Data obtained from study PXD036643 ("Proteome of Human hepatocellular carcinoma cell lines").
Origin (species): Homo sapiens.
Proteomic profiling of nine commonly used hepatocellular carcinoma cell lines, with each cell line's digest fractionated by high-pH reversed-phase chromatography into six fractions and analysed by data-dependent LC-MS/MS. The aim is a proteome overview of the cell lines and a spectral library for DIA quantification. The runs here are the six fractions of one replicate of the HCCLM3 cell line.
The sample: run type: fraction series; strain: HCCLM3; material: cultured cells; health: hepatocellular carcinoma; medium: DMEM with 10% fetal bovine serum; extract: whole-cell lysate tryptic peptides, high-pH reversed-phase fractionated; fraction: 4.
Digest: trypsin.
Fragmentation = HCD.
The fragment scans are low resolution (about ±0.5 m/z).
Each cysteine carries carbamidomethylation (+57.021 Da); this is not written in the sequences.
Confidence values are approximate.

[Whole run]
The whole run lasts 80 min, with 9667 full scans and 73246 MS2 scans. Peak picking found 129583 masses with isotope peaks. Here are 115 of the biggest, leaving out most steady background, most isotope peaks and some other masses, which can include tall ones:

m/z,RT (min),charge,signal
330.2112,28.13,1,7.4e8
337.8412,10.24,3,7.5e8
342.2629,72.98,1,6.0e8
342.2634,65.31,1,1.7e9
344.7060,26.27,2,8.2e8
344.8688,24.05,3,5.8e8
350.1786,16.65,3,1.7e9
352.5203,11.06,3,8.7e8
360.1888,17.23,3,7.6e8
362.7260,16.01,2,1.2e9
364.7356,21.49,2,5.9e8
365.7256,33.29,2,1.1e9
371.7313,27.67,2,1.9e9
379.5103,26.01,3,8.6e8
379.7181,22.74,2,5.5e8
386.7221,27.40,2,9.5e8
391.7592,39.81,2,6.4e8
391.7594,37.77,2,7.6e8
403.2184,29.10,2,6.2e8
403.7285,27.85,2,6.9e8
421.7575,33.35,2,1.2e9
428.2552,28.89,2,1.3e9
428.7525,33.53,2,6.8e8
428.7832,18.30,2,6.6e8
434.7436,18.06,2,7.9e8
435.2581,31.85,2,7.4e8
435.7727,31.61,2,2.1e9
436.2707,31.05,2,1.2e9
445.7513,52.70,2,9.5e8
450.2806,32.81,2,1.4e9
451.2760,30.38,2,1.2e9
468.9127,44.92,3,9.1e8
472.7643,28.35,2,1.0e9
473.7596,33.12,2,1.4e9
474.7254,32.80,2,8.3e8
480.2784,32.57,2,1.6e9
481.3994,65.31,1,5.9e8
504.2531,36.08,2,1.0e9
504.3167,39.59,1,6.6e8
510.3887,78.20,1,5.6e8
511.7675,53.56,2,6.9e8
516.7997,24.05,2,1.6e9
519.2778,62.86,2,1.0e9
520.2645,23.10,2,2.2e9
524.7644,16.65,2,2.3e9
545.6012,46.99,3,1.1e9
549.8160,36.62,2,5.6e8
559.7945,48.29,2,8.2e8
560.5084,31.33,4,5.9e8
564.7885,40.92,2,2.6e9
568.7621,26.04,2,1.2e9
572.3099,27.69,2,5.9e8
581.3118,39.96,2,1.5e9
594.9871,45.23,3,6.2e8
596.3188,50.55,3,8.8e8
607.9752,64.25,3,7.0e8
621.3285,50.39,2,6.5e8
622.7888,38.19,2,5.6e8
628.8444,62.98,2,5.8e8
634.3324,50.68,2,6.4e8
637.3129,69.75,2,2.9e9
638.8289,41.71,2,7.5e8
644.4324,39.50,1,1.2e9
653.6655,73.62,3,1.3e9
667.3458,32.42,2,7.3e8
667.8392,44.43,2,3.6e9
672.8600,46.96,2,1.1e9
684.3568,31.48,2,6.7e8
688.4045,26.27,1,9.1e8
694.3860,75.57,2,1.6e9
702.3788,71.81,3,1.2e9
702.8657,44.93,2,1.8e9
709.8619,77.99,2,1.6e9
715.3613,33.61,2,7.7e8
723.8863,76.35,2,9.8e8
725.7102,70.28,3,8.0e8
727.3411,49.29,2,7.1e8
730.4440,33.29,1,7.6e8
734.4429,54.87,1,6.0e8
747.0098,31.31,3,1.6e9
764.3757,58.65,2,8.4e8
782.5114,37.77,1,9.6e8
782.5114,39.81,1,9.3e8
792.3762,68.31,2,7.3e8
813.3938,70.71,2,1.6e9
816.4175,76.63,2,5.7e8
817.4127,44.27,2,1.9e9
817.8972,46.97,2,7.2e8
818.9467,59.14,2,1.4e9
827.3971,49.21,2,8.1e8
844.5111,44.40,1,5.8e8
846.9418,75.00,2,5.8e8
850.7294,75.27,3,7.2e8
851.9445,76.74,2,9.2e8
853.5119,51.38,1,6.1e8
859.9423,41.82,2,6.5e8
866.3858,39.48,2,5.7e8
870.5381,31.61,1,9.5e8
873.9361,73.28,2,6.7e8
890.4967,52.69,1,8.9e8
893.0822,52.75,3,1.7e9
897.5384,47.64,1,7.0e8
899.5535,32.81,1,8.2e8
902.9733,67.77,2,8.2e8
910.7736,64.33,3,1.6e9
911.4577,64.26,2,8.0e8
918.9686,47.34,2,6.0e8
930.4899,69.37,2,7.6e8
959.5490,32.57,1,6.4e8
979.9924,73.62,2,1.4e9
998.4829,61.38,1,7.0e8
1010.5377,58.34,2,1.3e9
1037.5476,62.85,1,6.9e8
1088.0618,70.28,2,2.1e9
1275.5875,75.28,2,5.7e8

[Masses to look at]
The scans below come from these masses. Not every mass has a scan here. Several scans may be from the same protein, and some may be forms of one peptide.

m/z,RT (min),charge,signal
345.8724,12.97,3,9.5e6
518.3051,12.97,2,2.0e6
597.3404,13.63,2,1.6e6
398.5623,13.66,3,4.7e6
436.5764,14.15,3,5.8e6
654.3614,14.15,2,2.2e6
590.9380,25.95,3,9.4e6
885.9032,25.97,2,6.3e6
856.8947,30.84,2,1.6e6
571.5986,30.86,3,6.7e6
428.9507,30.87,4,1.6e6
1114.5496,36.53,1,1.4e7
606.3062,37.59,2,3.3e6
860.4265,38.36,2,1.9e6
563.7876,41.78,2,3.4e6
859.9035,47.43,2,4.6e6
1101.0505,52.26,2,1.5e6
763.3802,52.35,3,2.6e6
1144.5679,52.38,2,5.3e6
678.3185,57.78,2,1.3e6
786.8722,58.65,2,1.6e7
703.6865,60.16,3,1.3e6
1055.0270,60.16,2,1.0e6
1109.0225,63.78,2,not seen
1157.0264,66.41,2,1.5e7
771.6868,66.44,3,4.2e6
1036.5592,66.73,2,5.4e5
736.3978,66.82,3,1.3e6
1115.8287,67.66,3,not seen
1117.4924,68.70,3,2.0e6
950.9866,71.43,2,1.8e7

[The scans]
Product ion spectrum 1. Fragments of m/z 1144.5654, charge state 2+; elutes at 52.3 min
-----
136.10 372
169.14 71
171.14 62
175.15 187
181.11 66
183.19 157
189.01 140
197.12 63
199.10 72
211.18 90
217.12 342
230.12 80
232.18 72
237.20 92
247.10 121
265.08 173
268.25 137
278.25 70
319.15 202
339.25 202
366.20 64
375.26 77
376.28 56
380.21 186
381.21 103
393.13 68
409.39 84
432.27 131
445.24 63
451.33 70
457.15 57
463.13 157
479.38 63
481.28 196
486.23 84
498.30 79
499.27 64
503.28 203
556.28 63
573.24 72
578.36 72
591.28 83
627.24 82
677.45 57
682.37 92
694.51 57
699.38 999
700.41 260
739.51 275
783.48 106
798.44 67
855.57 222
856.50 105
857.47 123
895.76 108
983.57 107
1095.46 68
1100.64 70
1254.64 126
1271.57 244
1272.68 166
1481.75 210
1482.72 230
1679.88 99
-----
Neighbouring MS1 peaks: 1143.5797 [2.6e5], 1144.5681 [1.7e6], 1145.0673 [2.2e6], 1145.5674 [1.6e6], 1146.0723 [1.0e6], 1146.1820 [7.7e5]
Best hit: SEYTQPTPIQCQGVPVALSGR (prob. 99%)
Protein: ATP-dependent RNA helicase DDX42 (DDX42, Q86XP3)
Explained peaks:
- 699.38: y_7
- 136.10: Imm-Y
- 217.12: b_2
- 700.41: y_7+i
- 1271.57: y_12
- 1482.72: y_14+i
- 855.57: y_9
- 1481.75: y_14
- 503.28: y_5
- 319.15: y_3
- 481.28: b_4
- 175.15: y_1
- 380.21: b_3
- 1272.68: y_12+i
- 463.13: b_4-H2O
- 189.01: a_2
- 432.27: y_4
- 1254.64: y_12-NH3
- 983.57: y_10
- 856.50: y_9+i
- 1679.88: y_16
- 682.37: y_7-NH3
- 486.23: y_5-NH3
- 591.28: b_5-H2O
- 199.10: b_2-H2O
- 232.18: y_2
- 798.44: y_8

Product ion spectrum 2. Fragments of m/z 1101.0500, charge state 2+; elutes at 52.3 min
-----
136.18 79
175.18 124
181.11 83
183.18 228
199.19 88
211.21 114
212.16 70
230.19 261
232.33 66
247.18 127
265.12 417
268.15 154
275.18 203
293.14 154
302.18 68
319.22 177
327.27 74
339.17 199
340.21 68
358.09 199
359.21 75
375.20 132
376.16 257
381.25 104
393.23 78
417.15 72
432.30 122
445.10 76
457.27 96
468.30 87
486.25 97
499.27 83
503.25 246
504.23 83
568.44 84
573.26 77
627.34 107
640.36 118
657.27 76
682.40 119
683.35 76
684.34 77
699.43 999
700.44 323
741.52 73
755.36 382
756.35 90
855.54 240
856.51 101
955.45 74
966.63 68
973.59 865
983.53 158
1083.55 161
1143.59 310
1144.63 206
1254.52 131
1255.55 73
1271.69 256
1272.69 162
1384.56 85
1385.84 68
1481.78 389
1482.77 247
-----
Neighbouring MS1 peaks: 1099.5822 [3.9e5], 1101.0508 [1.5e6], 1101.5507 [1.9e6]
Against scan 1, the neutral mass is about 87.03 Da lighter. Shared peaks include that scan's y_3, y_4, y_5, y_7, y_9, y_10, y_12 and y_14. Moved by the same mass: scan 1's b_3 to 293.14 (b_2 here).
Best hit: EYTQPTPIQCQGVPVALSGR (prob. 99%)
Protein: ATP-dependent RNA helicase DDX42 (DDX42, Q86XP3)
Explained peaks:
- 699.43: y_7
- 265.12: a_2
- 1481.78: y_14
- 700.44: y_7+i
- 1143.59: y_11
- 376.16: b_3-H2O
- 1271.69: y_12
- 1482.77: y_14+i
- 503.25: y_5
- 855.54: y_9
- 1144.63: y_11+i
- 275.18: b_2-H2O
- 319.22: y_3
- 1272.69: y_12+i
- 983.53: y_10
- 293.14: b_2
- 175.18: y_1
- 432.30: y_4
- 682.40: y_7-NH3
- 627.34: y_12-H2O^2
- 856.51: y_9+i
- 486.25: y_5-NH3
- 136.18: Imm-Y
- 741.52: y_14^2
- 302.18: y_3-NH3
- 966.63: y_10-NH3
- 232.33: y_2

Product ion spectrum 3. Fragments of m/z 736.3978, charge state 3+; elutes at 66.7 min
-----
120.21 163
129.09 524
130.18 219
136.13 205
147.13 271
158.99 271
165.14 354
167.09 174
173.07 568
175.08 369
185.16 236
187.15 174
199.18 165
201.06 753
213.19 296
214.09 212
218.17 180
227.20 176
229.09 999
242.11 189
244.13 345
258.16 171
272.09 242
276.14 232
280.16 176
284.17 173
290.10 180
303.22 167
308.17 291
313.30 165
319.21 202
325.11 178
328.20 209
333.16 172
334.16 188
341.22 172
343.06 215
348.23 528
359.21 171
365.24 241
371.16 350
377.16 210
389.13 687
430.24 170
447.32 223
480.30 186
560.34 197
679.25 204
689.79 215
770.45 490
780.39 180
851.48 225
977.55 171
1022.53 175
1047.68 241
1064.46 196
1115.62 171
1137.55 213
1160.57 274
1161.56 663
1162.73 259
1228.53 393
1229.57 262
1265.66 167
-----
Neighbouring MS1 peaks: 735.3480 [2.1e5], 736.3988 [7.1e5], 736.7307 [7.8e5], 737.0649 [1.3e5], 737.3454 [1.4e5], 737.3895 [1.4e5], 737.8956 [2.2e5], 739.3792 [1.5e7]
Best hit: ISDSVLVDIKDTEPLIQTAK with a sodium ion in place of a proton (+21.982 Da); the site is not settled (prob. 90%)
Protein: T-complex protein 1 subunit epsilon (CCT5, P48643)
Explained peaks:
- 201.06: b_2
- 173.07: a_2
- 129.09: y_1-H2O
- 770.45: y_7
- 147.13: y_1
- 1047.68: y_19^2
- 447.32: y_4
- 689.79: y_12^2
- 1137.55: y_10
- 319.21: y_3
- 560.34: y_5
- 218.17: y_2
- 1022.53: y_9
- 430.24: y_4-NH3
- 1265.66: y_11

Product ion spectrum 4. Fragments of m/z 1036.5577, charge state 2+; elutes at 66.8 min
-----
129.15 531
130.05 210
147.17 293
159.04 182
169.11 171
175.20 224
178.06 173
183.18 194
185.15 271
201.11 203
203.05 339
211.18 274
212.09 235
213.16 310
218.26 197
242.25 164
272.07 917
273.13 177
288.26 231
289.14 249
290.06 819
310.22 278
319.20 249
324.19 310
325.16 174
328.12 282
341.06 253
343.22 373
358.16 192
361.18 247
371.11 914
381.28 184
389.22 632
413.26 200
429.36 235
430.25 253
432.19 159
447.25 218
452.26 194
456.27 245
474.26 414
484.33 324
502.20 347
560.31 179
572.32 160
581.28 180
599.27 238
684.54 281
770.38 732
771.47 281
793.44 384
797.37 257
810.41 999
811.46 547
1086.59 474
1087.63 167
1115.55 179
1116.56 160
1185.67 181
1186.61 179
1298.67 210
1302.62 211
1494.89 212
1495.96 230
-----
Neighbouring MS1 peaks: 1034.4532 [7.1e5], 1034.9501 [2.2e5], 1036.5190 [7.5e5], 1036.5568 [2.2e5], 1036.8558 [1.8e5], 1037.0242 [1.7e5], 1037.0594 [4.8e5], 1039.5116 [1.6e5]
Compared with scan 3, this peptide measures about 135.07 Da lighter. Shared peaks include that scan's y_1, y_2, y_3, y_4, y_5 and y_7.
Best hit: SDSVLVDIKDTEPLIQTAK (prob. 99%)
Protein: T-complex protein 1 subunit epsilon (CCT5, P48643)
Explained peaks:
- 272.07: b_3-H2O
- 371.11: b_4-H2O
- 290.06: b_3
- 770.38: y_7
- 389.22: b_4
- 129.15: y_1-H2O
- 474.26: a_5
- 502.20: b_5
- 203.05: b_2
- 484.33: b_5-H2O
- 147.17: y_1
- 771.47: y_7+i
- 185.15: b_2-H2O
- 430.25: y_4-NH3
- 319.20: y_3
- 361.18: a_4
- 175.20: a_2
- 447.25: y_4
- 1494.89: b_14-H2O
- 1302.62: b_12
- 201.11: y_2-NH3
- 218.26: y_2
- 1115.55: y_10
- 560.31: y_5
- 1116.56: y_10+i

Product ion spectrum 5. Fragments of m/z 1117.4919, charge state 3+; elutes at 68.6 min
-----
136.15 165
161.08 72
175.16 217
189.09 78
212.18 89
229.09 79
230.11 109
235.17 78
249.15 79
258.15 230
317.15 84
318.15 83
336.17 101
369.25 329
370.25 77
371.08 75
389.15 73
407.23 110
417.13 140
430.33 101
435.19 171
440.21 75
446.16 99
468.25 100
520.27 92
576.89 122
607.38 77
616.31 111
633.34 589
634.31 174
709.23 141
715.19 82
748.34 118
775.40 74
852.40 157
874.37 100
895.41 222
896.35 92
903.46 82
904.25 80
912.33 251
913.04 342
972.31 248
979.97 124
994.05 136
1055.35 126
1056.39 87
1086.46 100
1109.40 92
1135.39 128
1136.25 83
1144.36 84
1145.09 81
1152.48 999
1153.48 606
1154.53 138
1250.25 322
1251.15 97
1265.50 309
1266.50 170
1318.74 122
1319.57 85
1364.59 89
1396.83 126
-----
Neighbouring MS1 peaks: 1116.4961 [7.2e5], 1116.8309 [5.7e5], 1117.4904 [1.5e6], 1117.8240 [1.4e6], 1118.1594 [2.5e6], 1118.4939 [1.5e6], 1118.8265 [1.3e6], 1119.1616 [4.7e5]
Best hit: GMQELGVHPDQETYTDYVIPCFDSVNSAR + a sodium ion in place of a proton (+21.982 Da) (site open) (prob. 90%)
Protein: Leucine-rich PPR motif-containing protein, mitochondrial (LRPPRC, P42704)
Explained peaks:
- 1152.48: y_10
- 1153.48: y_10+i
- 633.34: y_6
- 1250.25: y_21^2
- 1265.50: y_11
- 912.33: b_16^2
- 895.41: y_8
- 175.16: y_1
- 634.31: y_6+i
- 1266.50: y_11+i
- 136.15: Imm-Y
- 852.40: b_8
- 994.05: b_17^2
- 1396.83: y_24^2
- 1055.35: y_9
- 1318.74: y_22^2
- 576.89: y_10^2
- 748.34: y_7
- 616.31: b_6 or y_6-NH3
- 446.16: b_4
- 896.35: y_8+i
- 1364.59: y_12
- 1056.39: y_9+i
- 317.15: b_3
- 1144.36: y_19^2
- 903.46: b_16-H2O^2
- 715.19: b_7
- 229.09: y_2-NH3
- 189.09: b_2
- 161.08: a_2

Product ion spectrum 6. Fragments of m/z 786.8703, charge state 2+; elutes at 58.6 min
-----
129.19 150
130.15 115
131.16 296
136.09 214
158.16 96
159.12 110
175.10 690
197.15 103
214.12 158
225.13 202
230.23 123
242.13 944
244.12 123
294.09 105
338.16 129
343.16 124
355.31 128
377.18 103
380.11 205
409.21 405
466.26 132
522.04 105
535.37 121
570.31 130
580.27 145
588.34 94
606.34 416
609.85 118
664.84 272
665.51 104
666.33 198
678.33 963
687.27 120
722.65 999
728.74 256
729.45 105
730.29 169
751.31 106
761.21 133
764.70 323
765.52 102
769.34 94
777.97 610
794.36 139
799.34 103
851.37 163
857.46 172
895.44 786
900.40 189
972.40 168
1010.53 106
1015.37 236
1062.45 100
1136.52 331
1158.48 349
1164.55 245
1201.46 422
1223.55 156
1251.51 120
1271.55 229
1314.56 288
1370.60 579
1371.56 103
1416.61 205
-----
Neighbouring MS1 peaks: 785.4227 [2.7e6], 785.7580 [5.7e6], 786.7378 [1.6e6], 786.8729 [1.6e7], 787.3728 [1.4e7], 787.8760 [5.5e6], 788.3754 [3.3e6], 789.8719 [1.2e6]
Best hit: LQIWDTAGQESFR and a sodium ion in place of a proton (+21.982 Da), position not fixed by the fragments (prob. 90%)
Protein: Ras-related protein Rab-2A (RAB2A, P61019) (or a close relative)
Explained peaks:
- 678.33: b_5
- 242.13: b_2
- 895.44: y_8
- 175.10: y_1
- 777.97: p-H2O^2
- 1201.46: y_10-NH3
- 409.21: y_3
- 1314.56: y_11-NH3
- 1164.55: b_10
- 1015.37: y_9-NH3
- 225.13: b_2-NH3
- 666.33: y_5
- 730.29: y_12^2
- 214.12: a_2
- 1223.55: a_11
- 794.36: y_7
- 338.16: b_3-NH3
- 355.31: b_3
- 1251.51: b_11
- 609.85: y_10^2
- 159.12: Imm-W
- 158.16: y_1-NH3

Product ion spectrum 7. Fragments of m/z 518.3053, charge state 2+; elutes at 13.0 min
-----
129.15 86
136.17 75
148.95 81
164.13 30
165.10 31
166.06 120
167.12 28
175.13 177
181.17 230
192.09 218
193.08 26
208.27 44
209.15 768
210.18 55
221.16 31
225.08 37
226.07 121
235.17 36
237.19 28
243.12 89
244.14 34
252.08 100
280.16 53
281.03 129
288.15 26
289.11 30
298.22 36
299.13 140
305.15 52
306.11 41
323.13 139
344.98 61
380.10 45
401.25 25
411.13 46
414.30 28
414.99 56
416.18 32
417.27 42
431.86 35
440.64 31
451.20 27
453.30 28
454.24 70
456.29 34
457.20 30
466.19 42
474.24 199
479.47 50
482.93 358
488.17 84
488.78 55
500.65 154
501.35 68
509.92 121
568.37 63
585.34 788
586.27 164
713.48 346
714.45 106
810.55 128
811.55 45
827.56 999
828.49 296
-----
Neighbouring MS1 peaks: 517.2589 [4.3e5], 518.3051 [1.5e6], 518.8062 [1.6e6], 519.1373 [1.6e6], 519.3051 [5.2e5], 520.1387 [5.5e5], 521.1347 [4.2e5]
Best hit: AHNKPSLIR (prob. 99%)
Protein: Cullin-associated NEDD8-dissociated protein 1 (CAND1, Q86VP6)
Explained peaks:
- 827.56: y_7
- 585.34: y_5
- 209.15: b_2
- 482.93: y_8^2
- 713.48: y_6
- 828.49: y_7+i
- 181.17: a_2
- 175.13: y_1
- 586.27: y_5+i
- 323.13: b_3
- 810.55: y_7-NH3
- 714.45: y_6+i
- 568.37: y_5-NH3
- 305.15: b_3-H2O
- 811.55: y_7-NH3+i
- 414.30: y_7^2
- 451.20: b_4
- 288.15: y_2
- 401.25: y_3

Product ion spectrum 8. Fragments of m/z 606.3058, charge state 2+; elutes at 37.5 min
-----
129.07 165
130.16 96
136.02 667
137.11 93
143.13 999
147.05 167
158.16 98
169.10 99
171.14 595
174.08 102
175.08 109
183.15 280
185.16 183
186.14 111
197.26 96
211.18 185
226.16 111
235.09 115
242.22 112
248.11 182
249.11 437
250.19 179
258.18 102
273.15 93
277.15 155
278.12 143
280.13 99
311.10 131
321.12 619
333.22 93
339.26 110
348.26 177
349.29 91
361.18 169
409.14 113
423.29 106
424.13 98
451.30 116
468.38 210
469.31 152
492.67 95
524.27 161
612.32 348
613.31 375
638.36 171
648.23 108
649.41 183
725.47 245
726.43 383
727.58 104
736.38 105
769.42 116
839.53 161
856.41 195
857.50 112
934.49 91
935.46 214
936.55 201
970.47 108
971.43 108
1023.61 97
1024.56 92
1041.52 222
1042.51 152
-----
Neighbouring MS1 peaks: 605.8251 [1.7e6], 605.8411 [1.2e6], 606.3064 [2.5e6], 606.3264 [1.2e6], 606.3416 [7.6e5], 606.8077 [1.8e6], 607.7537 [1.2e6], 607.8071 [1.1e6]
Best hit: AVANSMNYLTK (prob. 99%)
Protein: UDP-glucose:glycoprotein glucosyltransferase 1 (UGGT1, Q9NYU2)
Explained peaks:
- 143.13: a_2
- 136.02: Imm-Y
- 171.14: b_2
- 1041.52: y_9
- 856.41: y_7
- 248.11: y_2
- 638.36: y_5
- 361.18: y_3
- 147.05: y_1
- 129.07: y_1-H2O
- 524.27: y_4
- 1042.51: y_9+i
- 769.42: y_6
- 242.22: b_3
- 857.50: y_7+i
- 339.26: b_4-NH3
- 970.47: y_8

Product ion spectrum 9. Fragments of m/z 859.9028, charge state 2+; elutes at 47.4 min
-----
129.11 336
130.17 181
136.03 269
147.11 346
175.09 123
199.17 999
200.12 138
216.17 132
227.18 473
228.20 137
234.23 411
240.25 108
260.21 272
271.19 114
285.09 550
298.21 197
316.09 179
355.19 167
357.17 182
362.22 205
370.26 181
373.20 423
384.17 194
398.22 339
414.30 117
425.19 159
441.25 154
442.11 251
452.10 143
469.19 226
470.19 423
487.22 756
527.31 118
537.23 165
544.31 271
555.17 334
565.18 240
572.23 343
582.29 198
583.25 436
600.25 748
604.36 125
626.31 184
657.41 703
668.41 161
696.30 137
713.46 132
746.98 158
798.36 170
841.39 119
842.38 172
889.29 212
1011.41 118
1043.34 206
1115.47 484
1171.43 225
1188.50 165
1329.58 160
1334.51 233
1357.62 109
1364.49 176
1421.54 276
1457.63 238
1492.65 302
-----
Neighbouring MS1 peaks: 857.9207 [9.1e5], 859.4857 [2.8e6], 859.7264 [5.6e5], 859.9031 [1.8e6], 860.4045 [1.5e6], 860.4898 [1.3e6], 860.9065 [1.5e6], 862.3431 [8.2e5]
Best hit: LIASYCNVGDIEGASK and a sodium ion in place of a proton (+21.982 Da), position not fixed by the fragments (prob. 90%)
Protein: Leucine-rich PPR motif-containing protein, mitochondrial (LRPPRC, P42704)
Explained peaks:
- 199.17: a_2
- 1115.47: b_10
- 227.18: b_2
- 234.23: y_2
- 147.11: y_1
- 129.11: y_1-H2O
- 1492.65: y_14
- 1421.54: y_13
- 136.03: Imm-Y
- 1457.63: a_14
- 1334.51: y_12
- 1171.43: y_11
- 362.22: y_4
- 298.21: b_3
- 357.17: a_4
- 798.36: y_8
- 1329.58: a_12
- 746.98: y_14^2
- 216.17: y_2-H2O
- 604.36: y_6
- 1011.41: y_10
- 1357.62: b_12

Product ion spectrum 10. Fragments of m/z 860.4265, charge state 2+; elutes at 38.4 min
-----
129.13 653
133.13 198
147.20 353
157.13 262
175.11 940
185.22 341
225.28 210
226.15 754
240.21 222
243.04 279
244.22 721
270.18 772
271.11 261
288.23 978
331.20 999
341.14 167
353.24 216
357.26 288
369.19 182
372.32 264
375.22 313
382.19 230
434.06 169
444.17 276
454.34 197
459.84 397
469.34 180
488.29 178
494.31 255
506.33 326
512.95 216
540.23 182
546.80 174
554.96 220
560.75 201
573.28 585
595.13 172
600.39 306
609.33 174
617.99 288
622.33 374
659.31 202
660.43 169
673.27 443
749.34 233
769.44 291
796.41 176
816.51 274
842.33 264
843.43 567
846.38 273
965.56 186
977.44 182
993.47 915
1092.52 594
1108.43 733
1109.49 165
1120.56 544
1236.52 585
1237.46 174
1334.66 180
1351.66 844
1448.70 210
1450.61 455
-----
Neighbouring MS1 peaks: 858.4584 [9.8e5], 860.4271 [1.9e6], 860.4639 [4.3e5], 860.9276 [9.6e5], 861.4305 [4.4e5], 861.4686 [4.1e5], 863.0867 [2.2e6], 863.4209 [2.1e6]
Best hit: GVIVDKDFSHPQMPK with a sodium ion in place of a proton (+21.982 Da) (unlocalised) (prob. 90%)
Protein: T-complex protein 1 subunit epsilon (CCT5, P48643)
Explained peaks:
- 1351.66: y_11
- 270.18: b_3
- 226.15: y_2-H2O
- 1108.43: y_9
- 244.22: y_2
- 129.13: a_2
- 1236.52: y_10
- 1120.56: b_10
- 1450.61: y_12
- 147.20: y_1
- 375.22: y_3
- 600.39: y_5
- 357.26: y_3-H2O
- 157.13: b_2
- 749.34: b_7
- 554.96: y_9^2
- 1448.70: a_13
- 560.75: b_10^2
- 965.56: b_9-H2O
- 369.19: b_4
- 1334.66: y_11-NH3
- 609.33: b_11^2
- 1237.46: y_10+i
- 1109.49: y_9+i

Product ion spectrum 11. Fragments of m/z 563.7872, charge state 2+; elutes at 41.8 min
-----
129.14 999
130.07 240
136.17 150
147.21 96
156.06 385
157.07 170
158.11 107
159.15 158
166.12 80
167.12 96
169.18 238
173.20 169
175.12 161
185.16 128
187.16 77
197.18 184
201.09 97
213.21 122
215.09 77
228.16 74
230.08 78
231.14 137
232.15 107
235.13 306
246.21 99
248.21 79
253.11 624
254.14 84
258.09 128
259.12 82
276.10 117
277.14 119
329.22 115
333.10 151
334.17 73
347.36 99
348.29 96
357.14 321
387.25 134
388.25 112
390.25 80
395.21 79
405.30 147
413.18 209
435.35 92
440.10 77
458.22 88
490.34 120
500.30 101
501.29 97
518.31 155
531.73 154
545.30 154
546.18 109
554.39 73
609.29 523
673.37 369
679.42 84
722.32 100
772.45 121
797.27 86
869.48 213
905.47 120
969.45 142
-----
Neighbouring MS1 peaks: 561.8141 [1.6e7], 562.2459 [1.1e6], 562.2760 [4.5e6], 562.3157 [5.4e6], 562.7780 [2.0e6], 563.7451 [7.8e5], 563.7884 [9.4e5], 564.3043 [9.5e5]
Best hit: KFEIPVCPH (prob. 99%)
Protein: Mitochondrial enolase superfamily member 1 (ENOSF1, Q7L5Y1)
Explained peaks:
- 253.11: y_2
- 609.29: y_5
- 156.06: y_1
- 235.13: y_2-H2O
- 413.18: y_3
- 518.31: b_4
- 405.30: b_3
- 387.25: b_3-H2O
- 258.09: b_2-H2O
- 490.34: a_4
- 276.10: b_2
- 500.30: b_4-H2O
- 722.32: y_6
- 248.21: a_2
- 395.21: y_3-H2O

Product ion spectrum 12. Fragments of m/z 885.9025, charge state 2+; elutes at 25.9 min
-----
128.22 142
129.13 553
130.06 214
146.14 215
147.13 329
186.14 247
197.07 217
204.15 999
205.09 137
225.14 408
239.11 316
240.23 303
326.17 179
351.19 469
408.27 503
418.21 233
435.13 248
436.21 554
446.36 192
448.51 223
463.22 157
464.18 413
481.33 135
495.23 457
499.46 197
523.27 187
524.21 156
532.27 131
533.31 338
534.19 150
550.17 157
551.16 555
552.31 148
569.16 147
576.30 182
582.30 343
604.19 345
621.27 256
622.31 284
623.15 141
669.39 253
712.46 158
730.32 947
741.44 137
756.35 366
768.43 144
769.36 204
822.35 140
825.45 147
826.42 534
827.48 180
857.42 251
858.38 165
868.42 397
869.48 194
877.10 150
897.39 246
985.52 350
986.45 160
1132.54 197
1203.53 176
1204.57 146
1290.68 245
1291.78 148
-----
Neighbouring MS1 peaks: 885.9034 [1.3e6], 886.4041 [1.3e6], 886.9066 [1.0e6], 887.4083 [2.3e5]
Best hit: QQSHSAFGATSSSSGFGK (prob. 99%)
Protein: ATP-dependent RNA helicase DDX42 (DDX42, Q86XP3)
Explained peaks:
- 204.15: y_2
- 551.16: b_5-NH3
- 129.13: y_1-H2O
- 826.42: b_8-NH3
- 408.27: y_4
- 351.19: y_3
- 495.23: y_5
- 464.18: b_4-NH3
- 756.35: y_8
- 985.52: y_11
- 582.30: y_6
- 147.13: y_1
- 239.11: b_2-H2O
- 622.31: b_6-NH3
- 621.27: b_6-H2O
- 669.39: y_7
- 857.42: y_9
- 186.14: y_2-H2O
- 897.39: b_9-NH3
- 1290.68: y_14
- 769.36: b_7-NH3
- 1132.54: y_12
- 827.48: b_8-NH3+i
- 326.17: b_3-H2O
- 1203.53: y_13
- 858.38: y_9+i
- 986.45: y_11+i
- 463.22: b_4-H2O
- 550.17: b_5-H2O
- 877.10: p-H2O^2
- 552.31: b_5-NH3+i
- 1291.78: y_14+i
- 825.45: b_8-H2O
- 1204.57: y_13+i
- 768.43: b_7-H2O
- 623.15: b_6-NH3+i
- 481.33: b_4

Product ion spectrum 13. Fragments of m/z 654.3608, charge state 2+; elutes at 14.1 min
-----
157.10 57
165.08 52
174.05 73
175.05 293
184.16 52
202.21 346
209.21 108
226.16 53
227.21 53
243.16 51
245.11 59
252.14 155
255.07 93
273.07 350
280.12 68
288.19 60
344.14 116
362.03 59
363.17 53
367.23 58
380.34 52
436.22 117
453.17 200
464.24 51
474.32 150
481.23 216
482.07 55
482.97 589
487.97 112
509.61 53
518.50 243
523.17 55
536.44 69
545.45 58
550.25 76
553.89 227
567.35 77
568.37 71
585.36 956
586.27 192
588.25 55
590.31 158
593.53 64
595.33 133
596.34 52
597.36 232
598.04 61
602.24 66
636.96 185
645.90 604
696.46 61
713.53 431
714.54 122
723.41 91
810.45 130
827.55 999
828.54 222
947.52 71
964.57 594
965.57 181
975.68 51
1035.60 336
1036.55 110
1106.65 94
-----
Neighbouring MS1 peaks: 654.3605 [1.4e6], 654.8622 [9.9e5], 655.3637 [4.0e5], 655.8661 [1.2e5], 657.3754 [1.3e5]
Against scan 7, the neutral mass is about 272.11 Da heavier. The peaks in common include that scan's y_1, y_2, y_5, y_6, y_7 and y_8^2. Moved by the same mass: that scan's b_2 to 481.23 (b_5 here), b_3 to 595.33 (b_6 here), b_4 to 723.41 (b_7 here).
Best hit: NSAAHNKPSLIR (prob. 99%)
Protein: Cullin-associated NEDD8-dissociated protein 1 (CAND1, Q86VP6)
Explained peaks:
- 827.55: y_7
- 585.36: y_5
- 964.57: y_8
- 482.97: y_8^2
- 713.53: y_6
- 273.07: b_3
- 202.21: b_2
- 1035.60: y_9
- 175.05: y_1
- 518.50: y_9^2
- 597.36: y_11^2
- 553.89: y_10^2
- 828.54: y_7+i
- 481.23: b_5
- 453.17: a_5
- 586.27: y_5+i
- 965.57: y_8+i
- 595.33: b_6
- 810.45: y_7-NH3
- 714.54: y_6+i
- 344.14: b_4
- 1036.55: y_9+i
- 1106.65: y_10
- 255.07: b_3-H2O
- 723.41: b_7
- 174.05: a_2
- 947.52: y_8-NH3
- 696.46: y_6-NH3
- 288.19: y_2
- 245.11: a_3
- 157.10: y_1-H2O
- 482.07: b_5+i
- 596.34: b_6+i
- 184.16: b_2-H2O
- 464.24: b_5-NH3

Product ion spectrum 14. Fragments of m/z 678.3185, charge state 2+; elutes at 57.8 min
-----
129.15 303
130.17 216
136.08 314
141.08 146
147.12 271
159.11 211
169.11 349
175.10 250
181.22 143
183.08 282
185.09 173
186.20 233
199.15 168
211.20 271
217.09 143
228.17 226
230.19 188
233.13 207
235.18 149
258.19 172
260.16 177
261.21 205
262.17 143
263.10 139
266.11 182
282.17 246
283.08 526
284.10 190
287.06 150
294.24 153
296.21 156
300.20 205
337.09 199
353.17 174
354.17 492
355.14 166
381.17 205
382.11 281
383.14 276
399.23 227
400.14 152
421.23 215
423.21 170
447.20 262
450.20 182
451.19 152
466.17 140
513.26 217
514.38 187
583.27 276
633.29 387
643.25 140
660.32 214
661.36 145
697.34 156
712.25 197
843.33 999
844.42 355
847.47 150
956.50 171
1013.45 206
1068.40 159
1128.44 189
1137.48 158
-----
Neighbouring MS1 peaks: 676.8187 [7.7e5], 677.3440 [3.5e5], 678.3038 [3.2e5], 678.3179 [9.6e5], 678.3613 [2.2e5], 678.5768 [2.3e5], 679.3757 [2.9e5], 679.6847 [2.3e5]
Best hit: LNDGLMECYLK (prob. 99%)
Protein: Pleckstrin homology domain-containing family M member 1 (PLEKHM1, Q9Y4G2)
Explained peaks:
- 843.33: y_6
- 844.42: y_6+i
- 136.08: Imm-Y
- 129.15: y_1-H2O
- 382.11: b_4-H2O
- 583.27: y_4
- 147.12: y_1
- 228.17: b_2
- 513.26: b_5
- 1013.45: y_8
- 712.25: y_5
- 1128.44: y_9
- 260.16: y_2
- 956.50: y_7
- 423.21: y_3
- 1068.40: a_9
- 400.14: b_4

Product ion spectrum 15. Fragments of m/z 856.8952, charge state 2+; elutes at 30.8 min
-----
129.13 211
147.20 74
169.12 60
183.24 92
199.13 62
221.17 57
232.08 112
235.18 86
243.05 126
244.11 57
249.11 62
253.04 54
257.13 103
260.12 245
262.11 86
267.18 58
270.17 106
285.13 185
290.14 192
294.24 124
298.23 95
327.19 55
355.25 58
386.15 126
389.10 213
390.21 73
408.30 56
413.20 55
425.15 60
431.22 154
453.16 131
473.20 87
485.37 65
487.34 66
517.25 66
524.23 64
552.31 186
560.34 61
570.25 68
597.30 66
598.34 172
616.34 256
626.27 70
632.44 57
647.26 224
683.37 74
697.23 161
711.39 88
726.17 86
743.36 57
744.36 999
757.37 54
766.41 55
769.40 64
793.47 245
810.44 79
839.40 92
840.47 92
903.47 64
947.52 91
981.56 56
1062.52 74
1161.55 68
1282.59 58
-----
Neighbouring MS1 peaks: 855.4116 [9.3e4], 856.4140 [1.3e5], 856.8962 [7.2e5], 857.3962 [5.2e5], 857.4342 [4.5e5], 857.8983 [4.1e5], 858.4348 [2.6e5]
Best hit: VCEYVDHLHEHFK (prob. 99%)
Protein: Mitochondrial enolase superfamily member 1 (ENOSF1, Q7L5Y1)
Explained peaks:
- 260.12: b_2
- 793.47: y_6-NH3
- 389.10: b_3
- 129.13: y_1-H2O
- 552.31: b_4
- 697.23: y_5
- 431.22: y_3
- 243.05: b_2-NH3
- 294.24: y_2
- 232.08: a_2
- 947.52: y_7
- 810.44: y_6
- 1062.52: y_8
- 147.20: y_1
- 390.21: b_3+i
- 1161.55: y_9
- 524.23: a_4
- 903.47: b_7
- 560.34: y_4
- 1282.59: b_10
- 766.41: b_6
- 413.20: y_3-H2O

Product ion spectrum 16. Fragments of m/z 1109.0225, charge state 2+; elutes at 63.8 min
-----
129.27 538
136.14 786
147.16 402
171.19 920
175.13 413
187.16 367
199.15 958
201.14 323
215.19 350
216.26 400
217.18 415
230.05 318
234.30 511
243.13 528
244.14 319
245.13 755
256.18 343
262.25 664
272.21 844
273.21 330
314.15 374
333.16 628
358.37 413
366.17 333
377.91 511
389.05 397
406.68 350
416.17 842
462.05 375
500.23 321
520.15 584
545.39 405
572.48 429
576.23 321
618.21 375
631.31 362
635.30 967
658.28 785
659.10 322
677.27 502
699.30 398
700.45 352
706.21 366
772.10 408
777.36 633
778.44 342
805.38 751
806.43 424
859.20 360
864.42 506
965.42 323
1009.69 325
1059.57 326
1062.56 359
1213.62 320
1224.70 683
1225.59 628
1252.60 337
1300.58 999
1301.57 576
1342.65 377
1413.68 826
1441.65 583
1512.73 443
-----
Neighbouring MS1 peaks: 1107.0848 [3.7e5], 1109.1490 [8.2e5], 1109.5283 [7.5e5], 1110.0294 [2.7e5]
Best hit: no peptide assigned

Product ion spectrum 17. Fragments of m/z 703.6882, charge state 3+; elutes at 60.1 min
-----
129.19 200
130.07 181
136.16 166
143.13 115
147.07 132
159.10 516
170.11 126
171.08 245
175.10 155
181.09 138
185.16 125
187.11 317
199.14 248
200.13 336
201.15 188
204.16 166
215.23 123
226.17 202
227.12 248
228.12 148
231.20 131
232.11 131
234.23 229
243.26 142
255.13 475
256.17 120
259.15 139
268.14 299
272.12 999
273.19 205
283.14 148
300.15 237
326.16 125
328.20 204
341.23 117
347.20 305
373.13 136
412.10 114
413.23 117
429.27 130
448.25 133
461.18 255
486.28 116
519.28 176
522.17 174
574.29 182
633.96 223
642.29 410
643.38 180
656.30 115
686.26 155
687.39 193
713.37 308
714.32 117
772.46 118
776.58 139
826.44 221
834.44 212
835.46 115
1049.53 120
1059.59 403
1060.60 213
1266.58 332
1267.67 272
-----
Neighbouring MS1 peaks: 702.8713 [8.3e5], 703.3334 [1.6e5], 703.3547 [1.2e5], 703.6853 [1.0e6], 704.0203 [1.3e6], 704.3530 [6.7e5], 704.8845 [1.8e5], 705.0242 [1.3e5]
Best hit: WIEEPTSPDDILGHATISK (prob. 99%)
Protein: Mitochondrial enolase superfamily member 1 (ENOSF1, Q7L5Y1)
Explained peaks:
- 272.12: a_2
- 159.10: Imm-W
- 642.29: b_11^2
- 1266.58: y_12
- 713.37: y_7
- 347.20: y_3
- 1267.67: y_12+i
- 300.15: b_2
- 234.23: y_2
- 633.96: y_12^2
- 826.44: y_8
- 519.28: y_5
- 776.58: y_15^2
- 448.25: y_4
- 147.07: y_1
- 429.27: b_3
- 714.32: y_7+i
- 656.30: y_6

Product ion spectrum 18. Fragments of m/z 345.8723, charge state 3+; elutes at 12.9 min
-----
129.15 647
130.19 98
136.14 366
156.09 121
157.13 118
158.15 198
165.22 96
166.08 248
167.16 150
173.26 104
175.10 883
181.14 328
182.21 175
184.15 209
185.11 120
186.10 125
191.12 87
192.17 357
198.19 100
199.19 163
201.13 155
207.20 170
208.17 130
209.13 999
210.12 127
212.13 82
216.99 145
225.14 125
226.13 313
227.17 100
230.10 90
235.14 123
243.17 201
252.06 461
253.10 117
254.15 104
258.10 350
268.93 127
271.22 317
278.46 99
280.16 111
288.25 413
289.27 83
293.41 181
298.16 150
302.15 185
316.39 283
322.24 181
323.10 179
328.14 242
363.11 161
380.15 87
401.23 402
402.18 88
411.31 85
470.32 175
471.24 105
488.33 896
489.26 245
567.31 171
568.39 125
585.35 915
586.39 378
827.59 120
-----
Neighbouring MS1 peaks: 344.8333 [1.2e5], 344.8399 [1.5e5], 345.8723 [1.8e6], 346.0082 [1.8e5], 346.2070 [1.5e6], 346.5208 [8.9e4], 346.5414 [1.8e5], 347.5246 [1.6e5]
Same neutral mass as scan 7, at another charge and at about the same time. Recurring here: that scan's b_2, y_1, y_2, y_3, y_5 and y_7.
Best hit: AHNKPSLIR (prob. 99%)
Protein: Cullin-associated NEDD8-dissociated protein 1 (CAND1, Q86VP6)
Explained peaks:
- 209.13: b_2
- 585.35: y_5
- 488.33: y_4
- 175.10: y_1
- 288.25: y_2
- 401.23: y_3
- 586.39: y_5+i
- 181.14: a_2
- 226.13: b_4^2
- 489.26: y_4+i
- 293.41: y_5^2
- 201.13: y_3^2
- 827.59: y_7
- 402.18: y_3+i
- 191.12: b_2-H2O

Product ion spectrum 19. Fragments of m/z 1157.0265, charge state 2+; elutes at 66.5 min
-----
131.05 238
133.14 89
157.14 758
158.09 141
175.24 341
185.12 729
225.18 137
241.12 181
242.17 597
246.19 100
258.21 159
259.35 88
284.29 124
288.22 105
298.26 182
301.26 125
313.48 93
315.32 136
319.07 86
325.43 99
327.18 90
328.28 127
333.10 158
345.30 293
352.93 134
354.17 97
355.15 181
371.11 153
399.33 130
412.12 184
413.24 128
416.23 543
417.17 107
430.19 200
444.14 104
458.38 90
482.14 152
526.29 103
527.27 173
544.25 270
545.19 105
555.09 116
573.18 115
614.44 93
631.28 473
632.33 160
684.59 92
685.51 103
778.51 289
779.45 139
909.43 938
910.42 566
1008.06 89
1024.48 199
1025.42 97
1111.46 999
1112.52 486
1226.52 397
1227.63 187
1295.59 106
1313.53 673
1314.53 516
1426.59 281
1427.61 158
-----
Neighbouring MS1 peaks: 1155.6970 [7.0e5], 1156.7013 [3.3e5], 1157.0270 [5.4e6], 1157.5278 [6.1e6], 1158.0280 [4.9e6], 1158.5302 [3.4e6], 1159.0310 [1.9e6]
Best hit: AILQEN[Deamidated]GCLSDSDMFSQAGLR (prob. 90%)
Protein: Leucine-rich PPR motif-containing protein, mitochondrial (LRPPRC, P42704)
Explained peaks:
- 1111.46: y_10
- 909.43: y_8
- 157.14: a_2
- 185.12: b_2
- 1313.53: y_12
- 910.42: y_8+i
- 416.23: y_4
- 1314.53: y_12+i
- 1112.52: y_10+i
- 631.28: y_6
- 1226.52: y_11
- 175.24: y_1
- 345.30: y_3
- 778.51: y_7
- 1426.59: y_13
- 544.25: y_5
- 1024.48: y_9
- 1227.63: y_11+i
- 298.26: b_3
- 527.27: a_5 or y_5-NH3
- 632.33: y_6+i
- 1427.61: y_13+i
- 779.45: y_7+i
- 417.17: y_4+i
- 545.19: y_5+i
- 288.22: y_2
- 526.29: y_5-H2O
- 1025.42: y_9+i
- 327.18: y_3-H2O

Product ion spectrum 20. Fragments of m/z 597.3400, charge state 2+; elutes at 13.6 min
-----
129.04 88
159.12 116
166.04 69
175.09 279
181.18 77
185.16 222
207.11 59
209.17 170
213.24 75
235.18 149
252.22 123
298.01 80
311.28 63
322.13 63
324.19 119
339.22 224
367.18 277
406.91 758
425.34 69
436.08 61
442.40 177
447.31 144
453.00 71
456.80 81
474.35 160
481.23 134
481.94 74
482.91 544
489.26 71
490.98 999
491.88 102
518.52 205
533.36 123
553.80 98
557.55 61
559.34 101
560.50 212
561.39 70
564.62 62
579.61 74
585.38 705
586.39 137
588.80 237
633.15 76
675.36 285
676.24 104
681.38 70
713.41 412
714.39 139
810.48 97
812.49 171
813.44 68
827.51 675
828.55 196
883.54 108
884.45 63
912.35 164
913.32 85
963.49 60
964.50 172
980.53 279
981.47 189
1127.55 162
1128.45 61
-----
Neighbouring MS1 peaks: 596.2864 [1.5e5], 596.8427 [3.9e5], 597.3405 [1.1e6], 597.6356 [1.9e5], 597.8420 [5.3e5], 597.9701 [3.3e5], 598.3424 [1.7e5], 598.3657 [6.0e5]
Relative to scan 13, this peptide measures about 114.04 Da lighter. The peaks in common include that scan's y_1, y_5, y_6, y_7, y_8, y_8^2, y_9^2 and y_10^2. Moved by the same mass: that scan's b_3 to 159.12 (b_2 here), b_5 to 367.18 (b_4 here), b_6 to 481.23 (b_5 here).
Best hit: SAAHNKPSLIR (prob. 99%)
Protein: Cullin-associated NEDD8-dissociated protein 1 (CAND1, Q86VP6)
Explained peaks:
- 585.38: y_5
- 827.51: y_7
- 482.91: y_8^2
- 713.41: y_6
- 175.09: y_1
- 367.18: b_4
- 339.22: a_4
- 518.52: y_9^2
- 828.55: y_7+i
- 964.50: y_8
- 714.39: y_6+i
- 586.39: y_5+i
- 481.23: b_5
- 159.12: b_2
- 553.80: y_10^2
- 810.48: y_7-NH3

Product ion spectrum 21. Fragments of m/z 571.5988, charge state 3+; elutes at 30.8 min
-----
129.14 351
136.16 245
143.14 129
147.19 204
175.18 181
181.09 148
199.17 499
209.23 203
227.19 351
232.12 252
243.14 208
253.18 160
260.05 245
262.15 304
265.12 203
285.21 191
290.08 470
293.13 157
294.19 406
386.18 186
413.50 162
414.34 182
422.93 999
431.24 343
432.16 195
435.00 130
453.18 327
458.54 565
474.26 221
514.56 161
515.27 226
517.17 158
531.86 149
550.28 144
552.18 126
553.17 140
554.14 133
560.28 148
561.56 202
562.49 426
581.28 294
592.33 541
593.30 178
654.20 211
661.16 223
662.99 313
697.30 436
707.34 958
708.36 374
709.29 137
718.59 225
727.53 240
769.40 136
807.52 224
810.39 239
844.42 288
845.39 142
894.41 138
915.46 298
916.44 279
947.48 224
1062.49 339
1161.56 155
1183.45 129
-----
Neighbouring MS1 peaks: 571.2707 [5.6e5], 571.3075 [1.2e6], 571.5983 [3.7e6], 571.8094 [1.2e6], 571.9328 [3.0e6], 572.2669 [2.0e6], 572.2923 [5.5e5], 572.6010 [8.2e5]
The same neutral mass as scan 15, in a different charge state and at about the same time. The peaks in common include that scan's y_2, y_3, y_4, y_5, y_6, y_7, y_8 and y_9.
Best hit: VCEYVDHLHEHFK (prob. 99%)
Protein: Mitochondrial enolase superfamily member 1 (ENOSF1, Q7L5Y1)
Explained peaks:
- 697.30: y_5
- 294.19: y_2
- 129.14: y_1-H2O
- 431.24: y_3
- 1062.49: y_8
- 662.99: y_10^2
- 581.28: y_9^2
- 232.12: a_2
- 136.16: Imm-Y
- 260.05: b_2
- 727.53: y_11^2
- 810.39: y_6
- 807.52: y_12^2
- 947.48: y_7
- 474.26: y_7^2
- 147.19: y_1
- 1161.56: y_9
- 531.86: y_8^2
- 560.28: y_4
- 552.18: b_4

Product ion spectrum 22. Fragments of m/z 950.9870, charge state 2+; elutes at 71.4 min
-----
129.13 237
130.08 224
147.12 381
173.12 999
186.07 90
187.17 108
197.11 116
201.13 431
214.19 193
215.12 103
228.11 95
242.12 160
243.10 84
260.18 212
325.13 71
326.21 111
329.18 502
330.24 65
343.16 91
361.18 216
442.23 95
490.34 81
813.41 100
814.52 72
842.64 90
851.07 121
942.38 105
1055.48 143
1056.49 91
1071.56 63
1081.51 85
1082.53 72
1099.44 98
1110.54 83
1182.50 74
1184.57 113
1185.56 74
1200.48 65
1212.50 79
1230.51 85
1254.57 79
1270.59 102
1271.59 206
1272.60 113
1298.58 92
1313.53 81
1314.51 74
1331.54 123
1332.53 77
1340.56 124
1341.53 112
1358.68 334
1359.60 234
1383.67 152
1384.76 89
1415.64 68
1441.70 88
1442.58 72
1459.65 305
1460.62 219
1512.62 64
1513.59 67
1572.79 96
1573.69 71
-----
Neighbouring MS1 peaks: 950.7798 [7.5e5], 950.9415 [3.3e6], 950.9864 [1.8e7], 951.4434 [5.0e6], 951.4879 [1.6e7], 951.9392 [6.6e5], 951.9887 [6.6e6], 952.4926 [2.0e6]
Best hit: TVQLTSSELESTLETLK plus a sodium ion in place of a proton (+21.982 Da), site not determined (prob. 90%)
Protein: Leucine-rich PPR motif-containing protein, mitochondrial (LRPPRC, P42704)
Explained peaks:
- 173.12: a_2
- 329.18: b_3
- 201.13: b_2
- 147.12: y_1
- 1358.68: y_12
- 1459.65: y_13
- 129.13: y_1-H2O
- 1359.60: y_12+i
- 1460.62: y_13+i
- 361.18: y_3
- 260.18: y_2
- 1271.59: y_11
- 242.12: y_2-H2O
- 1383.67: a_13
- 1055.48: y_9
- 1340.56: y_12-H2O
- 851.07: y_15^2
- 1184.57: y_10
- 1272.60: y_11+i
- 1341.53: y_12-H2O+i
- 1270.59: a_12
- 1572.79: y_14
- 442.23: b_4
- 1298.58: b_12
- 343.16: y_3-H2O
- 1056.49: y_9+i
- 1441.70: y_13-H2O
- 1110.54: b_10
- 490.34: y_4
- 1254.57: y_11-NH3
- 1185.56: y_10+i
- 1573.69: y_14+i
- 1512.62: a_14

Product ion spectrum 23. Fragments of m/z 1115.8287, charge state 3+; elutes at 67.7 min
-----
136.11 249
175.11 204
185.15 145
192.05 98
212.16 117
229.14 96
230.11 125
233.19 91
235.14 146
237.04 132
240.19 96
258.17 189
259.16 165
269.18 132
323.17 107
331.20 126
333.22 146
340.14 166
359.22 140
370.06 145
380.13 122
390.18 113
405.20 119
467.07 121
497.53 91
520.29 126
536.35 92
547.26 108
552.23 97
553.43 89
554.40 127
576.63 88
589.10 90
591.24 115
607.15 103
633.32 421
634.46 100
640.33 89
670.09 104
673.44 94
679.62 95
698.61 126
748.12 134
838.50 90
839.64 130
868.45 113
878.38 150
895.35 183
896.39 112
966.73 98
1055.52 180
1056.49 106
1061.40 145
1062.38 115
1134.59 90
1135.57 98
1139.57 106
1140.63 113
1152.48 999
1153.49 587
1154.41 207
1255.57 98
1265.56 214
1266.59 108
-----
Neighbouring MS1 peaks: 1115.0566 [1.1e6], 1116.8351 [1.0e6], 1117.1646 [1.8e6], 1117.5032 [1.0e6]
Best hit: GM[Oxidation]QELGVHPDQETYTDYVIPCFDSVNSAR isolated at M+1 (prob. 85%)
Protein: Leucine-rich PPR motif-containing protein, mitochondrial (LRPPRC, P42704)
Explained peaks:
- 1152.48: y_10
- 1153.49: y_10+i
- 633.32: y_6
- 136.11: Imm-Y
- 1265.56: y_11
- 175.11: y_1
- 895.35: y_8
- 1055.52: y_9
- 878.38: y_8-NH3
- 333.22: y_3
- 868.45: b_8
- 896.39: y_8+i
- 547.26: a_5
- 1266.59: y_11+i
- 1056.49: y_9+i
- 634.46: y_6+i
- 229.14: y_2-NH3

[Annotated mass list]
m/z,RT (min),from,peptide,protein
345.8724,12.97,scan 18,AHNKPSLIR,CAND1
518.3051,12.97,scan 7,AHNKPSLIR,CAND1
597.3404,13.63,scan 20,SAAHNKPSLIR,CAND1
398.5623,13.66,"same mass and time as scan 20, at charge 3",SAAHNKPSLIR,CAND1
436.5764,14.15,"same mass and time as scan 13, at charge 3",NSAAHNKPSLIR,CAND1
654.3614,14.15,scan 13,NSAAHNKPSLIR,CAND1
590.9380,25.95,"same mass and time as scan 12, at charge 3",QQSHSAFGATSSSSGFGK,DDX42
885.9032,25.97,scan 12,QQSHSAFGATSSSSGFGK,DDX42
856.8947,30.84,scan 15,VCEYVDHLHEHFK,ENOSF1
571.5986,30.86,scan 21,VCEYVDHLHEHFK,ENOSF1
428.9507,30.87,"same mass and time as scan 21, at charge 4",VCEYVDHLHEHFK,ENOSF1
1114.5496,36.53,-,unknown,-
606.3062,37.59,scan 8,AVANSMNYLTK,UGGT1
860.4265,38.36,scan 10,"GVIVDKDFSHPQMPK plus a sodium ion in place of a proton (+21.982 Da), site not determined",CCT5
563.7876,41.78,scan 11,KFEIPVCPH,ENOSF1
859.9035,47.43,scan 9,"LIASYCNVGDIEGASK, carrying a sodium ion in place of a proton (+21.982 Da) at an undetermined site",LRPPRC
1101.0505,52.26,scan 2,EYTQPTPIQCQGVPVALSGR,DDX42
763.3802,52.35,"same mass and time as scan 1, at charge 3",SEYTQPTPIQCQGVPVALSGR,DDX42
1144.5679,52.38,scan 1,SEYTQPTPIQCQGVPVALSGR,DDX42
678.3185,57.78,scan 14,LNDGLMECYLK,PLEKHM1
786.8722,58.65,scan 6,"LQIWDTAGQESFR and a sodium ion in place of a proton (+21.982 Da), position not fixed by the fragments",RAB2A (or a close relative)
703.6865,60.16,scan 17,WIEEPTSPDDILGHATISK,ENOSF1
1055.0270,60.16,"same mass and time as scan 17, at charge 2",WIEEPTSPDDILGHATISK,ENOSF1
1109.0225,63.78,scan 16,unknown,-
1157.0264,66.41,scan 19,AILQEN[Deamidated]GCLSDSDMFSQAGLR,LRPPRC
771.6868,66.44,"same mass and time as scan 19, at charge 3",AILQEN[Deamidated]GCLSDSDMFSQAGLR,LRPPRC
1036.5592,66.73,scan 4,SDSVLVDIKDTEPLIQTAK,CCT5
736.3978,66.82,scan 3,"ISDSVLVDIKDTEPLIQTAK and a sodium ion in place of a proton (+21.982 Da), position not fixed by the fragments",CCT5
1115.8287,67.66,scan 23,GM[Oxidation]QELGVHPDQETYTDYVIPCFDSVNSAR isolated at M+1,LRPPRC
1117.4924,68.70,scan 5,"GMQELGVHPDQETYTDYVIPCFDSVNSAR and a sodium ion in place of a proton (+21.982 Da), position not fixed by the fragments",LRPPRC
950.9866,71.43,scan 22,TVQLTSSELESTLETLK + a sodium ion in place of a proton (+21.982 Da) (site open),LRPPRC

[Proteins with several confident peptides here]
- Scans 1, 2 and 12: 3 peptides of ATP-dependent RNA helicase DDX42 (DDX42, Q86XP3). These scans cover residues 33-50 and 271-291 of its 938 residues.
- Scans 3, 4 and 10: 3 peptides of T-complex protein 1 subunit epsilon (CCT5, P48643). These scans cover residues 151-170 and 227-241 of its 541 residues.
- Scans 5, 9, 19, 22 and 23: 4 peptides of Leucine-rich PPR motif-containing protein, mitochondrial (LRPPRC, P42704). These scans cover residues 203-218, 464-513 and 656-672 of its 1394 residues.
- Scans 7, 13, 18 and 20: 3 peptides of Cullin-associated NEDD8-dissociated protein 1 (CAND1, Q86VP6). These scans cover residues 1031-1042 of its 1230 residues.
- Scans 11, 15, 17 and 21: 3 peptides of Mitochondrial enolase superfamily member 1 (ENOSF1, Q7L5Y1). These scans cover residues 274-292, 347-355 and 384-396 of its 443 residues.